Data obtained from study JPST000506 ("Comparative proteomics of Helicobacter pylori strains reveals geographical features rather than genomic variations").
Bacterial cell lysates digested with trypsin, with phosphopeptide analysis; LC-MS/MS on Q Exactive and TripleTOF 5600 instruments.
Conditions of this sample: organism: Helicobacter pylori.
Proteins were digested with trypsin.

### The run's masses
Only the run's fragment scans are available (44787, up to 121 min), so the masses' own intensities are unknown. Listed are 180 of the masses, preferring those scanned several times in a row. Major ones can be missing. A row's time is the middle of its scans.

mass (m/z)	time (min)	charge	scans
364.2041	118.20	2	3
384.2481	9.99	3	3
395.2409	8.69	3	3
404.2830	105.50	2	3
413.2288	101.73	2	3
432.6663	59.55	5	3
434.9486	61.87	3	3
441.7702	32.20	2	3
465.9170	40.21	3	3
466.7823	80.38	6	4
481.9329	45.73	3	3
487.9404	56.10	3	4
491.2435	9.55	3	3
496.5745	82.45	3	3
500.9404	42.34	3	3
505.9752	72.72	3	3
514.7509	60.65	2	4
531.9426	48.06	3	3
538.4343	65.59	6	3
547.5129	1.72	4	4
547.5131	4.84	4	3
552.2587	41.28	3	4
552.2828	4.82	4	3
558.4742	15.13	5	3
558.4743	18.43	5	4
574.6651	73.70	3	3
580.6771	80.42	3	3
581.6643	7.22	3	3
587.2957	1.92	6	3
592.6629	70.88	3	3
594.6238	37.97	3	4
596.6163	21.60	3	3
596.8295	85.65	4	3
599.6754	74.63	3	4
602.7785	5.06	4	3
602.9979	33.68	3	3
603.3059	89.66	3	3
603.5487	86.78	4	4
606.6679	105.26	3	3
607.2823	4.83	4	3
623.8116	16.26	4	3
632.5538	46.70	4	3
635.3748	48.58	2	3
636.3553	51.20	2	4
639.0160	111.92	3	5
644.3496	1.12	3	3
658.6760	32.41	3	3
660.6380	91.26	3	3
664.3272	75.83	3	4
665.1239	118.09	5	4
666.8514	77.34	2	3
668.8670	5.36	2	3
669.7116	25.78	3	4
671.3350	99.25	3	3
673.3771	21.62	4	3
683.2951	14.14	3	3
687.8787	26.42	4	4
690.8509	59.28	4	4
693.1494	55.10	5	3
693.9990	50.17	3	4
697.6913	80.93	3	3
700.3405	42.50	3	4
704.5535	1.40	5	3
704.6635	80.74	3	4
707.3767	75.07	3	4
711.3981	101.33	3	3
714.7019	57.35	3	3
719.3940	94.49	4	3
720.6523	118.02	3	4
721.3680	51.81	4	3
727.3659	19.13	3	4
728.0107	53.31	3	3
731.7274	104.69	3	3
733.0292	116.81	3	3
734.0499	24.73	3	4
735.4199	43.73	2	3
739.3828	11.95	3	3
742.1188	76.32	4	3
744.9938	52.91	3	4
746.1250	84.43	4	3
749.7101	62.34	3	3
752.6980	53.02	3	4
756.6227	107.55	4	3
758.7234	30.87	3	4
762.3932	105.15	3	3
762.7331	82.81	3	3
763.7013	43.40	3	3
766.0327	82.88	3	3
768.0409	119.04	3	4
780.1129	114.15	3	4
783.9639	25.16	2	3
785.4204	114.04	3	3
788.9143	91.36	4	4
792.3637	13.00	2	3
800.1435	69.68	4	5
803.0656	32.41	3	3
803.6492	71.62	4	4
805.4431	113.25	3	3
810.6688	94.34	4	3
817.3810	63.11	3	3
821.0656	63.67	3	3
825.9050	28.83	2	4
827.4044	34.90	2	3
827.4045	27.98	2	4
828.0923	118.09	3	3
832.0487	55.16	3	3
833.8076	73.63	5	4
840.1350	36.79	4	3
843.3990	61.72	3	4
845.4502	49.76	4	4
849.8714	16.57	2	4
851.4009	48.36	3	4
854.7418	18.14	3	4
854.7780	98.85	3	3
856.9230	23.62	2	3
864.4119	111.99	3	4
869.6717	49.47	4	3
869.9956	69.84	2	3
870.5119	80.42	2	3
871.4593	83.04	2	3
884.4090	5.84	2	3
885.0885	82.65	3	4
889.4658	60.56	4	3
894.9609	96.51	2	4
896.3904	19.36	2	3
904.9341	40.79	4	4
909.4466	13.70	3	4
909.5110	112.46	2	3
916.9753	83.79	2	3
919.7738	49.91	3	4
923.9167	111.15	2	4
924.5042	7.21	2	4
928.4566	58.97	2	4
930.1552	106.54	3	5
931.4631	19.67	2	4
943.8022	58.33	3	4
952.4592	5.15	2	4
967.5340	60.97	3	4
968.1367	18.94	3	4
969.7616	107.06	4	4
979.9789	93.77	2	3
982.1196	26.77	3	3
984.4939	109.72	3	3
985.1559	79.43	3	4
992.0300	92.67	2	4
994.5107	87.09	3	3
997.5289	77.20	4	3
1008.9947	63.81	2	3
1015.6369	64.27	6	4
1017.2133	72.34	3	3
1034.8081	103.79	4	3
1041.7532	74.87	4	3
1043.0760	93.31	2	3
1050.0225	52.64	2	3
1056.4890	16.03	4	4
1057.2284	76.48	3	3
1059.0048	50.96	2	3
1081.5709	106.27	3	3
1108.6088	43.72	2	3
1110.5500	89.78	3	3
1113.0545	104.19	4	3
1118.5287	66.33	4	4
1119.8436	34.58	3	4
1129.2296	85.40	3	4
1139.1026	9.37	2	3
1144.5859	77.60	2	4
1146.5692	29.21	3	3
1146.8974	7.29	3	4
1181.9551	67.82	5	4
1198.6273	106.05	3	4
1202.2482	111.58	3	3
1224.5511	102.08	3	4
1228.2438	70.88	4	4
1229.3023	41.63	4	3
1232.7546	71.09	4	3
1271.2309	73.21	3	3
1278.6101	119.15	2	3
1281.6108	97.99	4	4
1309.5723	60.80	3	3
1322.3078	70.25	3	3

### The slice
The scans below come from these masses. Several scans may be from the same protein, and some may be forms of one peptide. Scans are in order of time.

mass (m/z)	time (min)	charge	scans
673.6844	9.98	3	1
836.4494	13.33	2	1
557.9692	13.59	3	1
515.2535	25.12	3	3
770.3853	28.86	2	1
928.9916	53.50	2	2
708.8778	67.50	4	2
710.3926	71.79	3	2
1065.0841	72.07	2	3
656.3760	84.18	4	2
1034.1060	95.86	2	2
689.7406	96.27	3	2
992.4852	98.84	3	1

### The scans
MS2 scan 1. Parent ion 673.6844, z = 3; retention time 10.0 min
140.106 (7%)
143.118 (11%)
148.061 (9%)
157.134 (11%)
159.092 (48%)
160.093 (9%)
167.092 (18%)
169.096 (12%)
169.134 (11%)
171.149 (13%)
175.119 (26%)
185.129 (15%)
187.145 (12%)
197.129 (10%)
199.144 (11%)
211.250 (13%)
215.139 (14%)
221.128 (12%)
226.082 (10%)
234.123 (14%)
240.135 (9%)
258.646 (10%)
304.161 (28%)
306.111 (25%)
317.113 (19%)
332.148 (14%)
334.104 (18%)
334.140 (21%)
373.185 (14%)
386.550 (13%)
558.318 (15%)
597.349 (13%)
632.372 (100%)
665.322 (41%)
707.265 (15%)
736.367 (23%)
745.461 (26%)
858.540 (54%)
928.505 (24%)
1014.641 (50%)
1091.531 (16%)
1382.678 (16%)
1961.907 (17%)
Best match: HH(+57.02)LIGLEAINQAFVDER (prob. 20%); else H(+57.02)HLIGLEAINQAFVDER (prob. 15%); else (+57.02)-HHLIGLEAINQAFVDER (prob. 5%)
Too few site-determining ions to place the modification firmly.
From: Enolase (eno, P48285), if the peptide is right
Labelled peaks (best match): [(175.119, "y1"), (304.161, "y2"), (332.148, "b2"), (558.318, "b4"), (665.322, "y5"), (736.367, "y6"), (928.505, "b8"), (1091.531, "y9")]

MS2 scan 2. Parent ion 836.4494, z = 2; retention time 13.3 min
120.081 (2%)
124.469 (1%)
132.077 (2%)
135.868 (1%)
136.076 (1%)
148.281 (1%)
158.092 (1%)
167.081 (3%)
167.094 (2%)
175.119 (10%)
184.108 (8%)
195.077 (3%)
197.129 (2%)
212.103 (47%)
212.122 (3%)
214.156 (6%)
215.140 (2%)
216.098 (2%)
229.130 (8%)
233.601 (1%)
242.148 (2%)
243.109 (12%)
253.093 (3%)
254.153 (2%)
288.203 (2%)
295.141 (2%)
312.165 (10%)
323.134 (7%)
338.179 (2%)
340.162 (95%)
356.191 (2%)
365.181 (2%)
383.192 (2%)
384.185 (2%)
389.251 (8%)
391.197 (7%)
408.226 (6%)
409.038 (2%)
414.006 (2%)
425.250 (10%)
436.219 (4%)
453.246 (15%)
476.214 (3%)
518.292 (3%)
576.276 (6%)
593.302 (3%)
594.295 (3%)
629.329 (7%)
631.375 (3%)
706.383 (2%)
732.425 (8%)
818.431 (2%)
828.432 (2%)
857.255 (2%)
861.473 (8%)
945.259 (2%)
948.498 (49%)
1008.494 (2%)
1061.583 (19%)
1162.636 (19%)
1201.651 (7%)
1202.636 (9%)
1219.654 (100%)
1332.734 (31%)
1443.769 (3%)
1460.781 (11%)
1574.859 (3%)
Best match: PNQIGTISETLETIR (prob. 99%)
From: Enolase (eno, P48285)
Labelled peaks: [(158.092, "y1-NH3"), (175.119, "y1"), (184.108, "a2"), (195.077, "b2-NH3"), (197.129, "internal-TI-H2O"), (212.103, "b2"), (214.156, "internal-QI-CO"), (215.140, "internal-TI"), (242.148, "internal-QI"), (243.109, "internal-NQ"), (288.203, "y2"), (312.165, "a3"), (323.134, "b3-NH3"), (340.162, "b3"), (356.191, "internal-NQI"), (389.251, "y3"), (425.250, "a4"), (436.219, "b4-NH3"), (453.246, "b4"), (518.292, "y4"), (593.302, "b6-H2O"), (594.295, "b6-NH3"), (631.375, "y5"), (706.383, "b7-H2O"), (732.425, "y6"), (861.473, "y7"), (948.498, "y8"), (1061.583, "y9"), (1162.636, "y10"), (1201.651, "y11-H2O"), (1202.636, "y11-NH3"), (1219.654, "y11"), (1332.734, "y12"), (1443.769, "y13-NH3"), (1460.781, "y13")]

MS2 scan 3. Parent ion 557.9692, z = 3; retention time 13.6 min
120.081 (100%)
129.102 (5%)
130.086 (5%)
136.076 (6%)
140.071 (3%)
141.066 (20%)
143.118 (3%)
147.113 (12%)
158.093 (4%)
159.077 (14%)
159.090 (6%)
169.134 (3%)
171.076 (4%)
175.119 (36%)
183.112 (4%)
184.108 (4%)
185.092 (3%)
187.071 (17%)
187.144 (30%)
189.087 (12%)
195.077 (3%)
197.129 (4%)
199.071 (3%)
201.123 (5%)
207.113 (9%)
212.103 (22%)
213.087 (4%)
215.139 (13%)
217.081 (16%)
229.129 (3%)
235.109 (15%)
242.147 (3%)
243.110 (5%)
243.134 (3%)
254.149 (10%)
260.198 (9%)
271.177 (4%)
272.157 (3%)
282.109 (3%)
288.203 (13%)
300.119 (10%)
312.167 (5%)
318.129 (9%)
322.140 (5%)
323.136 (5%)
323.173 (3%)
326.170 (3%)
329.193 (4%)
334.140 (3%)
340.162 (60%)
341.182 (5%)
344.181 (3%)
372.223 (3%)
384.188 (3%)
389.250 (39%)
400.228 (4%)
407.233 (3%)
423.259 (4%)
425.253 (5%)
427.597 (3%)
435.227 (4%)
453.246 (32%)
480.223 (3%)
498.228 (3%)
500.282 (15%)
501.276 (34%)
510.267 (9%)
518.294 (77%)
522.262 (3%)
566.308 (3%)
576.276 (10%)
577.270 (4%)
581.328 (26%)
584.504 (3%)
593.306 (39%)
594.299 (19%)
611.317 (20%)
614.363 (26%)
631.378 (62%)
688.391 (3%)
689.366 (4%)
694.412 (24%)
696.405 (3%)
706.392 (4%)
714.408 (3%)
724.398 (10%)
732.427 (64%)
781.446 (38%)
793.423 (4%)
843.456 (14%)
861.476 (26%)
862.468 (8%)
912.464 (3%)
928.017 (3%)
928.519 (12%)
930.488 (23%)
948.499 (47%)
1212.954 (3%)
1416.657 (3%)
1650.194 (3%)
The same neutral mass as scan 2, in a different charge state and at about the same time. Shared peaks include scan 2's b4, y1, y2, y3, y4, y5, y6 and y8.
Best match: PNQIGTISETLETIR (prob. 99%)
From: Enolase (eno, P48285)
Labelled peaks: [(141.066, "internal-GT-H2O"), (158.093, "y1-NH3"), (159.077, "internal-GT"), (175.119, "y1"), (183.112, "internal-IS-H2O"), (184.108, "a2"), (187.144, "internal-TI-CO"), (189.087, "internal-SE-CO"), (195.077, "b2-NH3"), (197.129, "internal-TI-H2O"), (199.071, "internal-SE-H2O"), (201.123, "internal-IS"), (212.103, "b2"), (215.139, "internal-TI"), (217.081, "internal-SE"), (243.110, "internal-NQ"), (243.134, "internal-LE"), (271.177, "y2-NH3"), (288.203, "y2"), (300.119, "internal-SET-H2O"), (312.167, "a3"), (318.129, "internal-SET"), (323.136, "b3-NH3"), (326.170, "internal-ETL-H2O"), (340.162, "b3"), (344.181, "internal-ETL"), (372.223, "y3-NH3"), (389.250, "y3"), (425.253, "a4"), (453.246, "b4"), (500.282, "y4-H2O"), (510.267, "b5"), (518.294, "y4"), (593.306, "b6-H2O"), (611.317, "b6"), (631.378, "y5"), (696.405, "a7"), (706.392, "b7-H2O"), (714.408, "y6-H2O"), (724.398, "b7"), (732.427, "y6"), (793.423, "b8-H2O"), (843.456, "y7-H2O"), (930.488, "y8-H2O"), (948.499, "y8")]

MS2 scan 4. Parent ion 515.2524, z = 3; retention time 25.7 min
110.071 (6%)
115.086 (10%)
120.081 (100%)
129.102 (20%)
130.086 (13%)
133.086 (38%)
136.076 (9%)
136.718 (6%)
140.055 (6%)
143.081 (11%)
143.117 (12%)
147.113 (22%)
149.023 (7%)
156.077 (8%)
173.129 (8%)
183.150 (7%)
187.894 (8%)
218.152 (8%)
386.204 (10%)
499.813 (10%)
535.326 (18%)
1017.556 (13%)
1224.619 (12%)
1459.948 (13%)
Best match: not identified

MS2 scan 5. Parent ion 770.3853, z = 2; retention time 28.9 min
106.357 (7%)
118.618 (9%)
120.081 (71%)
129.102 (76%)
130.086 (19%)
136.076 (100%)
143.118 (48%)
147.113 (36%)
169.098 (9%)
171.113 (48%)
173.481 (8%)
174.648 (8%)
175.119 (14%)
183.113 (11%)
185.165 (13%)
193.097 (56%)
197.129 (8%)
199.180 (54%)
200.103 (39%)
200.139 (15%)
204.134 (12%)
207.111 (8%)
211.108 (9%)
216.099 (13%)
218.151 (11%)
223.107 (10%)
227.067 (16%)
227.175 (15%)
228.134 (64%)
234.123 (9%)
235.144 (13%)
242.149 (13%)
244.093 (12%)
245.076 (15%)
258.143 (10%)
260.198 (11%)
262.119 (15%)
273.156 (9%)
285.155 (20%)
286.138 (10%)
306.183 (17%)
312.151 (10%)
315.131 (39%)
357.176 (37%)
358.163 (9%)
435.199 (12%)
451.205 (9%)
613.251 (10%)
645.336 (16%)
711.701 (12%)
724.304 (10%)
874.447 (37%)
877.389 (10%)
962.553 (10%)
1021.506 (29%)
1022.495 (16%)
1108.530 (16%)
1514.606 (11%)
Best match: GINFSFTQPIEMR (prob. 99%)
From: CusA/CzcA family heavy metal efflux RND transporter (C2842_04975, A0AAN1MWU2)
Labelled peaks: [(120.081, "immonium F"), (143.118, "a2"), (171.113, "b2"), (175.119, "y1"), (285.155, "b3"), (435.199, "y3"), (645.336, "y5"), (874.447, "y7"), (1021.506, "y8"), (1108.530, "y9")]

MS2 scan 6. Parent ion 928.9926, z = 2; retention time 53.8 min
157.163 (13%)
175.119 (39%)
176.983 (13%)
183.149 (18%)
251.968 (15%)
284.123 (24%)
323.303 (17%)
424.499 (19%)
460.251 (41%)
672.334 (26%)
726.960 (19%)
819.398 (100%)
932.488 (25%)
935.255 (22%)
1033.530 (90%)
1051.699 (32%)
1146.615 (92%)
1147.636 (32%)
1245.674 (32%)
Best match: LPEGSQVLTIFPDVADR (prob. 99%)
From: Cysteine synthase (cysM, P56067)
Labelled peaks: [(175.119, "y1"), (183.149, "a2"), (284.123, "internal-PEG"), (460.251, "y4"), (672.334, "y6"), (819.398, "y7"), (932.488, "y8"), (1033.530, "y9"), (1146.615, "y10"), (1245.674, "y11")]

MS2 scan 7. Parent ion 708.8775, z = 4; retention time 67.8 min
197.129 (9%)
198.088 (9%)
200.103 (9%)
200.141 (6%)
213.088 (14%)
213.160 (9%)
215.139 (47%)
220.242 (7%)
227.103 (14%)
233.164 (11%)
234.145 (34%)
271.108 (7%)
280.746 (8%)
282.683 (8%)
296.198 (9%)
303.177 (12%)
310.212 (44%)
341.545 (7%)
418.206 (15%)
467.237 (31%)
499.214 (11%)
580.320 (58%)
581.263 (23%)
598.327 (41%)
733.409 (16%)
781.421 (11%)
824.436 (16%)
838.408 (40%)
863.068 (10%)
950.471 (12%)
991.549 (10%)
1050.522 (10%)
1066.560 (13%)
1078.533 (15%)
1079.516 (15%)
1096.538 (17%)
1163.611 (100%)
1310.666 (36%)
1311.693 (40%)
Best match: EAQRLPEGSQVLTIFPDVADRYLSK (prob. 90%)
From: Cysteine synthase (cysM, P56067)
Labelled peaks: [(197.129, "internal-LT-H2O"), (200.103, "internal-AQ"), (213.088, "internal-PD"), (213.160, "internal-VL"), (215.139, "internal-LT"), (227.103, "internal-PE"), (234.145, "y2"), (467.237, "b4-H2O"), (499.214, "internal-PEGSQ"), (580.320, "b5-H2O"), (598.327, "b5"), (781.421, "y6"), (824.436, "b7"), (950.471, "b9-H2O"), (1066.560, "y9"), (1078.533, "b10-H2O"), (1079.516, "b10-NH3"), (1096.538, "b10"), (1163.611, "y10"), (1310.666, "y11")]

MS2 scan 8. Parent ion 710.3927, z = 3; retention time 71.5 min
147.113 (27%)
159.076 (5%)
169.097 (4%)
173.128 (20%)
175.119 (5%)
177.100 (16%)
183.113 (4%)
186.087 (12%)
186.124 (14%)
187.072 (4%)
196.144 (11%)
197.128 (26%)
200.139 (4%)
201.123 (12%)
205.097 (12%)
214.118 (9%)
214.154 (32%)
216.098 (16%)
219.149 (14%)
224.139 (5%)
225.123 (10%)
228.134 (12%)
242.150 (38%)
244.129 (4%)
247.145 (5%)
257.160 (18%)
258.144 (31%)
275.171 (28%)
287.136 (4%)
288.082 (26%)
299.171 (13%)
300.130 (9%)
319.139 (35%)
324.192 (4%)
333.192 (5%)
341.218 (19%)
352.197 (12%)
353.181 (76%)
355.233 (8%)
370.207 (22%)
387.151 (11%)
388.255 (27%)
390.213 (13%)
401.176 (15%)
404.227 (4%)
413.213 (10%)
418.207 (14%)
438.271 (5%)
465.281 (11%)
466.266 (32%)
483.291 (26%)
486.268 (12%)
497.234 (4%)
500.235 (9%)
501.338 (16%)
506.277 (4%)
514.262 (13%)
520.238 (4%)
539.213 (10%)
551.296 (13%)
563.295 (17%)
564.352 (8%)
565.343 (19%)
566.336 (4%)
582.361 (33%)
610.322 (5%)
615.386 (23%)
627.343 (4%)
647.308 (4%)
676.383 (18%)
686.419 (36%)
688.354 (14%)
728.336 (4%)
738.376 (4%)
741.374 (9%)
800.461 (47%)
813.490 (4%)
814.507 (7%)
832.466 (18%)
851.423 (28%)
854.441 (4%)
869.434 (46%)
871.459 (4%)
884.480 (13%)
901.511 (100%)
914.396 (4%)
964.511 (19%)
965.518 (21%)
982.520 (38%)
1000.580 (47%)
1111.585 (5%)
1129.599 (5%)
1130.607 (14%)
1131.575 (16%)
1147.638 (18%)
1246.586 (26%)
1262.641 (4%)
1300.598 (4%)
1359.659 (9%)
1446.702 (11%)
Best match: QIQLVGDDLFVTNANILQK (prob. 50%); else QIQLVGDDLFVTNANLLQK (prob. 50%)
Mass alone cannot separate the I and L versions.
From: a variant or close relative of Enolase (eno, P48285)
Labelled peaks (best match): [(147.113, "y1"), (173.128, "internal-VT-CO"), (183.113, "internal-VT-H2O"), (186.087, "internal-NA"), (200.139, "internal-NI-CO"), (201.123, "internal-VT"), (214.154, "a2"), (216.098, "internal-TN"), (219.149, "internal-FV-CO"), (224.139, "b2-H2O"), (225.123, "b2-NH3"), (228.134, "internal-NI"), (242.150, "b2"), (247.145, "internal-FV"), (257.160, "y2-H2O"), (258.144, "y2-NH3"), (275.171, "y2"), (287.136, "internal-TNA"), (288.082, "internal-GDD"), (299.171, "internal-ANI"), (300.130, "internal-NAN"), (341.218, "internal-QLV"), (352.197, "b3-H2O"), (353.181, "b3-NH3"), (355.233, "internal-IQL"), (370.207, "b3"), (387.151, "internal-VGDD"), (388.255, "y3"), (401.176, "internal-TNAN"), (413.213, "internal-NANI"), (465.281, "b4-H2O"), (466.266, "b4-NH3"), (483.291, "b4"), (501.338, "y4"), (564.352, "b5-H2O"), (582.361, "b5"), (615.386, "y5"), (686.419, "y6"), (800.461, "y7"), (851.423, "b8-H2O"), (869.434, "b8"), (884.480, "y8-NH3"), (901.511, "y8"), (964.511, "b9-H2O"), (965.518, "b9-H2O+i"), (982.520, "b9"), (1000.580, "y9"), (1111.585, "b10-H2O"), (1129.599, "b10"), (1130.607, "y10-NH3"), (1147.638, "y10")]

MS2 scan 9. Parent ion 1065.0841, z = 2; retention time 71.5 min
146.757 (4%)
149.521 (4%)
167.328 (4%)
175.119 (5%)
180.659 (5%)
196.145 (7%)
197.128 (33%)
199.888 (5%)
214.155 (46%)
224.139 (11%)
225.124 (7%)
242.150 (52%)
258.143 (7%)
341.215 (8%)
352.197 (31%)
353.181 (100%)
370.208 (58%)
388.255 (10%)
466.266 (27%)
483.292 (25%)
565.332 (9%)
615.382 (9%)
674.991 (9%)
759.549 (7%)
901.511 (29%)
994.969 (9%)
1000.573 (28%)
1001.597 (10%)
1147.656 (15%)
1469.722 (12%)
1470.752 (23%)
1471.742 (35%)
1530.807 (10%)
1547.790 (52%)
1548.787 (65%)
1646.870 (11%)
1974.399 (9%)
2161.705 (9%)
Best match: QIQLVGDDLFVTNANILQK (prob. 50%); else QIQLVGDDLFVTNANLLQK (prob. 50%)
Mass alone cannot separate the I and L versions.
From: a variant or close relative of Enolase (eno, P48285)
Labelled peaks (best match): [(214.155, "a2"), (224.139, "b2-H2O"), (225.124, "b2-NH3"), (242.150, "b2"), (258.143, "y2-NH3"), (341.215, "internal-QLV"), (352.197, "b3-H2O"), (353.181, "b3-NH3"), (370.208, "b3"), (388.255, "y3"), (466.266, "b4-NH3"), (483.292, "b4"), (565.332, "b5-NH3"), (615.382, "y5"), (901.511, "y8"), (1000.573, "y9"), (1147.656, "y10"), (1547.790, "y14"), (1548.787, "y14+i"), (1646.870, "y15")]

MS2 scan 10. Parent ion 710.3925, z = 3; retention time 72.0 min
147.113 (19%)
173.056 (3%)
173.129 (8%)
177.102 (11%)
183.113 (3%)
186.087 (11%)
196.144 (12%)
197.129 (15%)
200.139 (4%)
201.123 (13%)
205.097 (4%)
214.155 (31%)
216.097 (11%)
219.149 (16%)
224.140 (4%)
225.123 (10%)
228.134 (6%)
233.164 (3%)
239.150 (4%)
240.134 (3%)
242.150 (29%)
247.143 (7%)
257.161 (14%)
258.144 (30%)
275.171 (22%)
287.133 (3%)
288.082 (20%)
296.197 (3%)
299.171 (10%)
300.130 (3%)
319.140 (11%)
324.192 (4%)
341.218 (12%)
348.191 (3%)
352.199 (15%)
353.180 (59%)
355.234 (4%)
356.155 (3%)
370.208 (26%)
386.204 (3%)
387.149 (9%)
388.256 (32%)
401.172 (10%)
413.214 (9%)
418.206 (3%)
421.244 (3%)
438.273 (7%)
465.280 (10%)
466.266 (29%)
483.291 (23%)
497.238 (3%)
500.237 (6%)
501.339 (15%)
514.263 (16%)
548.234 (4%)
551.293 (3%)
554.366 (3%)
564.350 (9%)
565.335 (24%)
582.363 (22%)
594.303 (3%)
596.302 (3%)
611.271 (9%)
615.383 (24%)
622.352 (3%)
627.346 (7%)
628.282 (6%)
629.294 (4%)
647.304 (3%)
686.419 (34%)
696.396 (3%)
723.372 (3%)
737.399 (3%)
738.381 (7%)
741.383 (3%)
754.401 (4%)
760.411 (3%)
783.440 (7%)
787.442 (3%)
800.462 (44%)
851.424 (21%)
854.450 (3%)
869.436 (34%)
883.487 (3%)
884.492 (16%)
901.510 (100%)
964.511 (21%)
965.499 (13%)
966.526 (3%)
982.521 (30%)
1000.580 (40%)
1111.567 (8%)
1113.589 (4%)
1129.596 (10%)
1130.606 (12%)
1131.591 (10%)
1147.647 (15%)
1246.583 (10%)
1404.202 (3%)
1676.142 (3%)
Best match: QIQLVGDDLFVTNANILQK (prob. 50%); else QIQLVGDDLFVTNANLLQK (prob. 50%)
Mass alone cannot separate the I and L versions.
From: a variant or close relative of Enolase (eno, P48285)
Labelled peaks (best match): [(147.113, "y1"), (173.056, "internal-GD"), (173.129, "internal-VT-CO"), (183.113, "internal-VT-H2O"), (186.087, "internal-NA"), (200.139, "internal-NI-CO"), (201.123, "internal-VT"), (214.155, "a2"), (216.097, "internal-TN"), (219.149, "internal-FV-CO"), (224.140, "b2-H2O"), (225.123, "b2-NH3"), (228.134, "internal-NI"), (242.150, "b2"), (247.143, "internal-FV"), (257.161, "y2-H2O"), (258.144, "y2-NH3"), (275.171, "y2"), (287.133, "internal-TNA"), (288.082, "internal-GDD"), (299.171, "internal-ANI"), (300.130, "internal-NAN"), (341.218, "internal-QLV"), (348.191, "internal-FVT"), (352.199, "b3-H2O"), (353.180, "b3-NH3"), (355.234, "internal-IQL"), (370.208, "b3"), (386.204, "internal-VTNA"), (387.149, "internal-VGDD"), (388.256, "y3"), (413.214, "internal-NANI"), (465.280, "b4-H2O"), (466.266, "b4-NH3"), (483.291, "b4"), (501.339, "y4"), (554.366, "a5"), (564.350, "b5-H2O"), (565.335, "b5-NH3"), (582.363, "b5"), (615.383, "y5"), (622.352, "b6-NH3"), (686.419, "y6"), (783.440, "y7-NH3"), (800.462, "y7"), (851.424, "b8-H2O"), (869.436, "b8"), (901.510, "y8"), (964.511, "b9-H2O"), (965.499, "b9-NH3"), (982.521, "b9"), (1000.580, "y9"), (1111.567, "b10-H2O"), (1129.596, "b10"), (1130.606, "b10+i"), (1147.647, "y10")]

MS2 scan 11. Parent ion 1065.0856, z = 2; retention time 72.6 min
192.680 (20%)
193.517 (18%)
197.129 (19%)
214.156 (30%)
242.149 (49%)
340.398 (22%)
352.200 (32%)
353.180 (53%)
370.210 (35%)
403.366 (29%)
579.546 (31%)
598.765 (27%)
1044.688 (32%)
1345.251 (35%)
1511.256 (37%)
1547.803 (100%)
Best match: QIQLVGDDLFVTNANILQK (prob. 30%); else QIQLVGDDLFVTNANLLQK (prob. 30%)
Mass alone cannot separate the I and L versions.
From: a variant or close relative of Enolase (eno, P48285), if the peptide is right
Labelled peaks (best match): [(214.156, "a2"), (242.149, "b2"), (352.200, "b3-H2O"), (353.180, "b3-NH3"), (370.210, "b3"), (1547.803, "y14")]

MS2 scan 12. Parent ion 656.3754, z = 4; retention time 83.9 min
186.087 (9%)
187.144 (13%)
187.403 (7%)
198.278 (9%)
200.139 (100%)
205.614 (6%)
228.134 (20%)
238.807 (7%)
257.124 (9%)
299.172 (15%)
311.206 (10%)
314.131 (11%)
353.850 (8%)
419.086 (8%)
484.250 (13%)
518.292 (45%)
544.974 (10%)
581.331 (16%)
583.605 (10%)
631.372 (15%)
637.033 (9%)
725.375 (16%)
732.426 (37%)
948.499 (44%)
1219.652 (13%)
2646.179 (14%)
Relative to scan 3, this peptide measures about 950.59 Da heavier. The peaks in common include scan 3's y4, y5, y6 and y8.
Best match: NIANAILIKPNQIGTISETLETIR (prob. 90%)
From: a variant or close relative of Enolase (eno, P48285)
Labelled peaks: [(186.087, "internal-AN"), (200.139, "a2"), (228.134, "b2"), (257.124, "internal-ANA"), (299.172, "b3"), (484.250, "b5"), (518.292, "y4"), (631.372, "y5"), (732.426, "y6"), (948.499, "y8"), (1219.652, "y11")]

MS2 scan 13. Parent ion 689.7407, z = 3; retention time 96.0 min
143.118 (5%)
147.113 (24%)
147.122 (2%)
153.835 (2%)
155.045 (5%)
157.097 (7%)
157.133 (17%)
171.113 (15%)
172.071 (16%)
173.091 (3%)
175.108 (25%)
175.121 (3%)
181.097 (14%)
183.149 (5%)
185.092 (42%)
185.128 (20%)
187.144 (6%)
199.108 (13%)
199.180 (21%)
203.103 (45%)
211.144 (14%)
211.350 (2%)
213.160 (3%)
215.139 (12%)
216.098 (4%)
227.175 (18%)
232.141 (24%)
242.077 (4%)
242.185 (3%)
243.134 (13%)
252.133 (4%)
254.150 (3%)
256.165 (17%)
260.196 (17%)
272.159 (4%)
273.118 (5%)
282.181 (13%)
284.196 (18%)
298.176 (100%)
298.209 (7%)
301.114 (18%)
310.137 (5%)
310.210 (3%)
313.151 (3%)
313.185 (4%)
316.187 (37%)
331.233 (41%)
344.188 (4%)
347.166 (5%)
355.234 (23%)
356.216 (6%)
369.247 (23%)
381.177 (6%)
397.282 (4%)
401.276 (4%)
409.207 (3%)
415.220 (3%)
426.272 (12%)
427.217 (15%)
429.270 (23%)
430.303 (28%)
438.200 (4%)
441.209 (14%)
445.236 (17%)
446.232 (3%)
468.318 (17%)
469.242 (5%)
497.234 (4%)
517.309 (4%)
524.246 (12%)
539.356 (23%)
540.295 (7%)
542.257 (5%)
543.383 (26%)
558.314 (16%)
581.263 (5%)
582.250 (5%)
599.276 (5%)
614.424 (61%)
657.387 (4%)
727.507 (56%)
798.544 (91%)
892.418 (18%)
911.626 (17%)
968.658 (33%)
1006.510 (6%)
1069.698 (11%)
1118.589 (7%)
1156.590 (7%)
Best match: TTIIEPTAGNTGIALALVAIK (prob. 50%); else TTIIEPTAGNTGIALALVALK (prob. 50%)
Mass alone cannot separate the I and L versions.
From: Cysteine synthase (cysM, P56067)
Labelled peaks (best match): [(143.118, "internal-GI-CO"), (147.113, "y1"), (157.133, "internal-IA-CO"), (171.113, "internal-GI"), (172.071, "internal-GN"), (173.091, "internal-TA"), (175.108, "a2"), (181.097, "internal-PT-H2O"), (185.092, "b2-H2O"), (185.128, "internal-IA"), (187.144, "internal-TI-CO"), (199.108, "internal-PT"), (199.180, "internal-II-CO"), (203.103, "b2"), (213.160, "internal-LV"), (215.139, "internal-TI"), (216.098, "internal-NT"), (227.175, "internal-II"), (242.185, "y2-H2O"), (243.134, "internal-IE"), (254.150, "internal-TGI-H2O"), (256.165, "internal-ALA"), (260.196, "y2"), (272.159, "internal-TGI"), (273.118, "internal-GNT"), (284.196, "internal-ALV"), (298.176, "b3-H2O"), (316.187, "b3"), (331.233, "y3"), (355.234, "internal-GIAL"), (356.216, "internal-IIE"), (369.247, "internal-IALA"), (397.282, "internal-LALV"), (401.276, "a4"), (429.270, "b4"), (430.303, "y4"), (441.209, "internal-PTAGN"), (542.257, "internal-PTAGNT"), (543.383, "y5"), (558.314, "b5"), (614.424, "y6"), (727.507, "y7"), (798.544, "y8"), (911.626, "y9"), (968.658, "y10"), (1069.698, "y11"), (1156.590, "b12")]

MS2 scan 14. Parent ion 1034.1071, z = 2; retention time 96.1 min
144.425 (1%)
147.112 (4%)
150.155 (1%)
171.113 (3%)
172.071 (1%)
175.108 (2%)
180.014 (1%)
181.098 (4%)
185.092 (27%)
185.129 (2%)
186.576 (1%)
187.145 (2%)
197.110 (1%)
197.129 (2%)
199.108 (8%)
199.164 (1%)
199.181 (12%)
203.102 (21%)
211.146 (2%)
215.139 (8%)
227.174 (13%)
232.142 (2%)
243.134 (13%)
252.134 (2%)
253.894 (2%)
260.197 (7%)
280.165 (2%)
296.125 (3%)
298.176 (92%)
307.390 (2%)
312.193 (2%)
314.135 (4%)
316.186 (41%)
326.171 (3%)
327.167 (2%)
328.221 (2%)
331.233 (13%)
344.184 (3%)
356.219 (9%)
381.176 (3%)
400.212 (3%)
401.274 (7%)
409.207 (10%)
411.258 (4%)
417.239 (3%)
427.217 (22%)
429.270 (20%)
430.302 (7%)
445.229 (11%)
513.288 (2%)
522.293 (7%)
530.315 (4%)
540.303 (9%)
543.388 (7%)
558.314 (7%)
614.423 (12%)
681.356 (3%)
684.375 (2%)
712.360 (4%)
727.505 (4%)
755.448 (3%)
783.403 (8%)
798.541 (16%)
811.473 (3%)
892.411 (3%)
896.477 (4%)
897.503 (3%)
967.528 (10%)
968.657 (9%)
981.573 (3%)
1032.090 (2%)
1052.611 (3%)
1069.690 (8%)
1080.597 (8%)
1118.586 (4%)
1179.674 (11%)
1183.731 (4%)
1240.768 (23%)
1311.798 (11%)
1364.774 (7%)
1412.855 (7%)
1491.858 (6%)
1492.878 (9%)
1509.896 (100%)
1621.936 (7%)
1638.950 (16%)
Best match: TTIIEPTAGNTGIALALVAIK (prob. 50%); else TTIIEPTAGNTGIALALVALK (prob. 50%)
Mass alone cannot separate the I and L versions.
From: Cysteine synthase (cysM, P56067)
Labelled peaks (best match): [(147.112, "y1"), (171.113, "internal-GI"), (172.071, "internal-GN"), (175.108, "a2"), (181.098, "internal-PT-H2O"), (185.092, "b2-H2O"), (185.129, "internal-IA"), (187.145, "internal-TI-CO"), (197.129, "internal-TI-H2O"), (199.108, "internal-PT"), (199.181, "internal-II-CO"), (203.102, "b2"), (215.139, "internal-TI"), (227.174, "internal-II"), (243.134, "internal-IE"), (260.197, "y2"), (298.176, "b3-H2O"), (316.186, "b3"), (327.167, "internal-PTAG"), (328.221, "internal-TII"), (331.233, "y3"), (356.219, "internal-IIE"), (401.274, "a4"), (411.258, "b4-H2O"), (429.270, "b4"), (430.302, "y4"), (530.315, "a5"), (540.303, "b5-H2O"), (543.388, "y5"), (558.314, "b5"), (614.423, "y6"), (727.505, "y7"), (755.448, "y16(2+)"), (798.541, "y8"), (968.657, "y10"), (1069.690, "y11"), (1183.731, "y12"), (1240.768, "y13"), (1311.798, "y14"), (1412.855, "y15"), (1492.878, "y16-NH3"), (1509.896, "y16"), (1621.936, "y17-NH3"), (1638.950, "y17")]

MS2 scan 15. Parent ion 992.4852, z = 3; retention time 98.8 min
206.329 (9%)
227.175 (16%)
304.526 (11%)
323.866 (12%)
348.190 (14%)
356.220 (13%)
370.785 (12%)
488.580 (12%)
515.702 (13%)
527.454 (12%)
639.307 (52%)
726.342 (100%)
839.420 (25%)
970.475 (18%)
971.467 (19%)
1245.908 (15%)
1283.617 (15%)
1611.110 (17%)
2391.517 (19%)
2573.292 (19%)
Best match: LLEELDNIANTTSFNGQQM(+15.99)LSGSFSNK picked at isotope +1 (prob. 45%); else LLEELDNIANTTSFN(+0.98)GQQM(+15.99)LSGSFSNK (prob. 10%)
A deamidated peptide is hard to tell from a heavier isotope of the unmodified one.
From: Flagellin B (flaB, Q07911), if the peptide is right
Labelled peaks (best match): [(227.175, "b2"), (348.190, "y3"), (356.220, "b3"), (639.307, "y6"), (726.342, "y7"), (839.420, "y8")]

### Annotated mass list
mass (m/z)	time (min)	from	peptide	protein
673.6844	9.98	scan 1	HH(+57.02)LIGLEAINQAFVDER (only a guess)	eno, if the peptide is right
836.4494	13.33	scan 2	PNQIGTISETLETIR	eno
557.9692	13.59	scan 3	PNQIGTISETLETIR	eno
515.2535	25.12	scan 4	unknown	-
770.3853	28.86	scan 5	GINFSFTQPIEMR	CusA/CzcA family heavy metal efflux RND transporter (A0AAN1MWU2)
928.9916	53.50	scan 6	LPEGSQVLTIFPDVADR	cysM
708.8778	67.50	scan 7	EAQRLPEGSQVLTIFPDVADRYLSK	cysM
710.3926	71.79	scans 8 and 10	QIQLVGDDLFVTNANILQK (I or L uncertain)	a variant or close relative of eno
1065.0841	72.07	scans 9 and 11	QIQLVGDDLFVTNANILQK (I or L uncertain)	a variant or close relative of eno
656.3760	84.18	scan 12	NIANAILIKPNQIGTISETLETIR	a variant or close relative of eno
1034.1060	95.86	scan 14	TTIIEPTAGNTGIALALVAIK (I or L uncertain)	cysM
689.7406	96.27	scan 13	TTIIEPTAGNTGIALALVAIK (I or L uncertain)	cysM
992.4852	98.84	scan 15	LLEELDNIANTTSFNGQQM(+15.99)LSGSFSNK picked at isotope +1 (only a guess)	flaB, if the peptide is right

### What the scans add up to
- Scans 2, 3, 8, 9, 10 and 12: 3 peptides of Enolase (eno, P48285) or of its close relatives. Scans 1 and 11 may belong here too.
- Scans 6, 7, 13 and 14: 3 peptides of Cysteine synthase (cysM, P56067). These scans cover residues 67-87 and 278-302 of its 306 residues.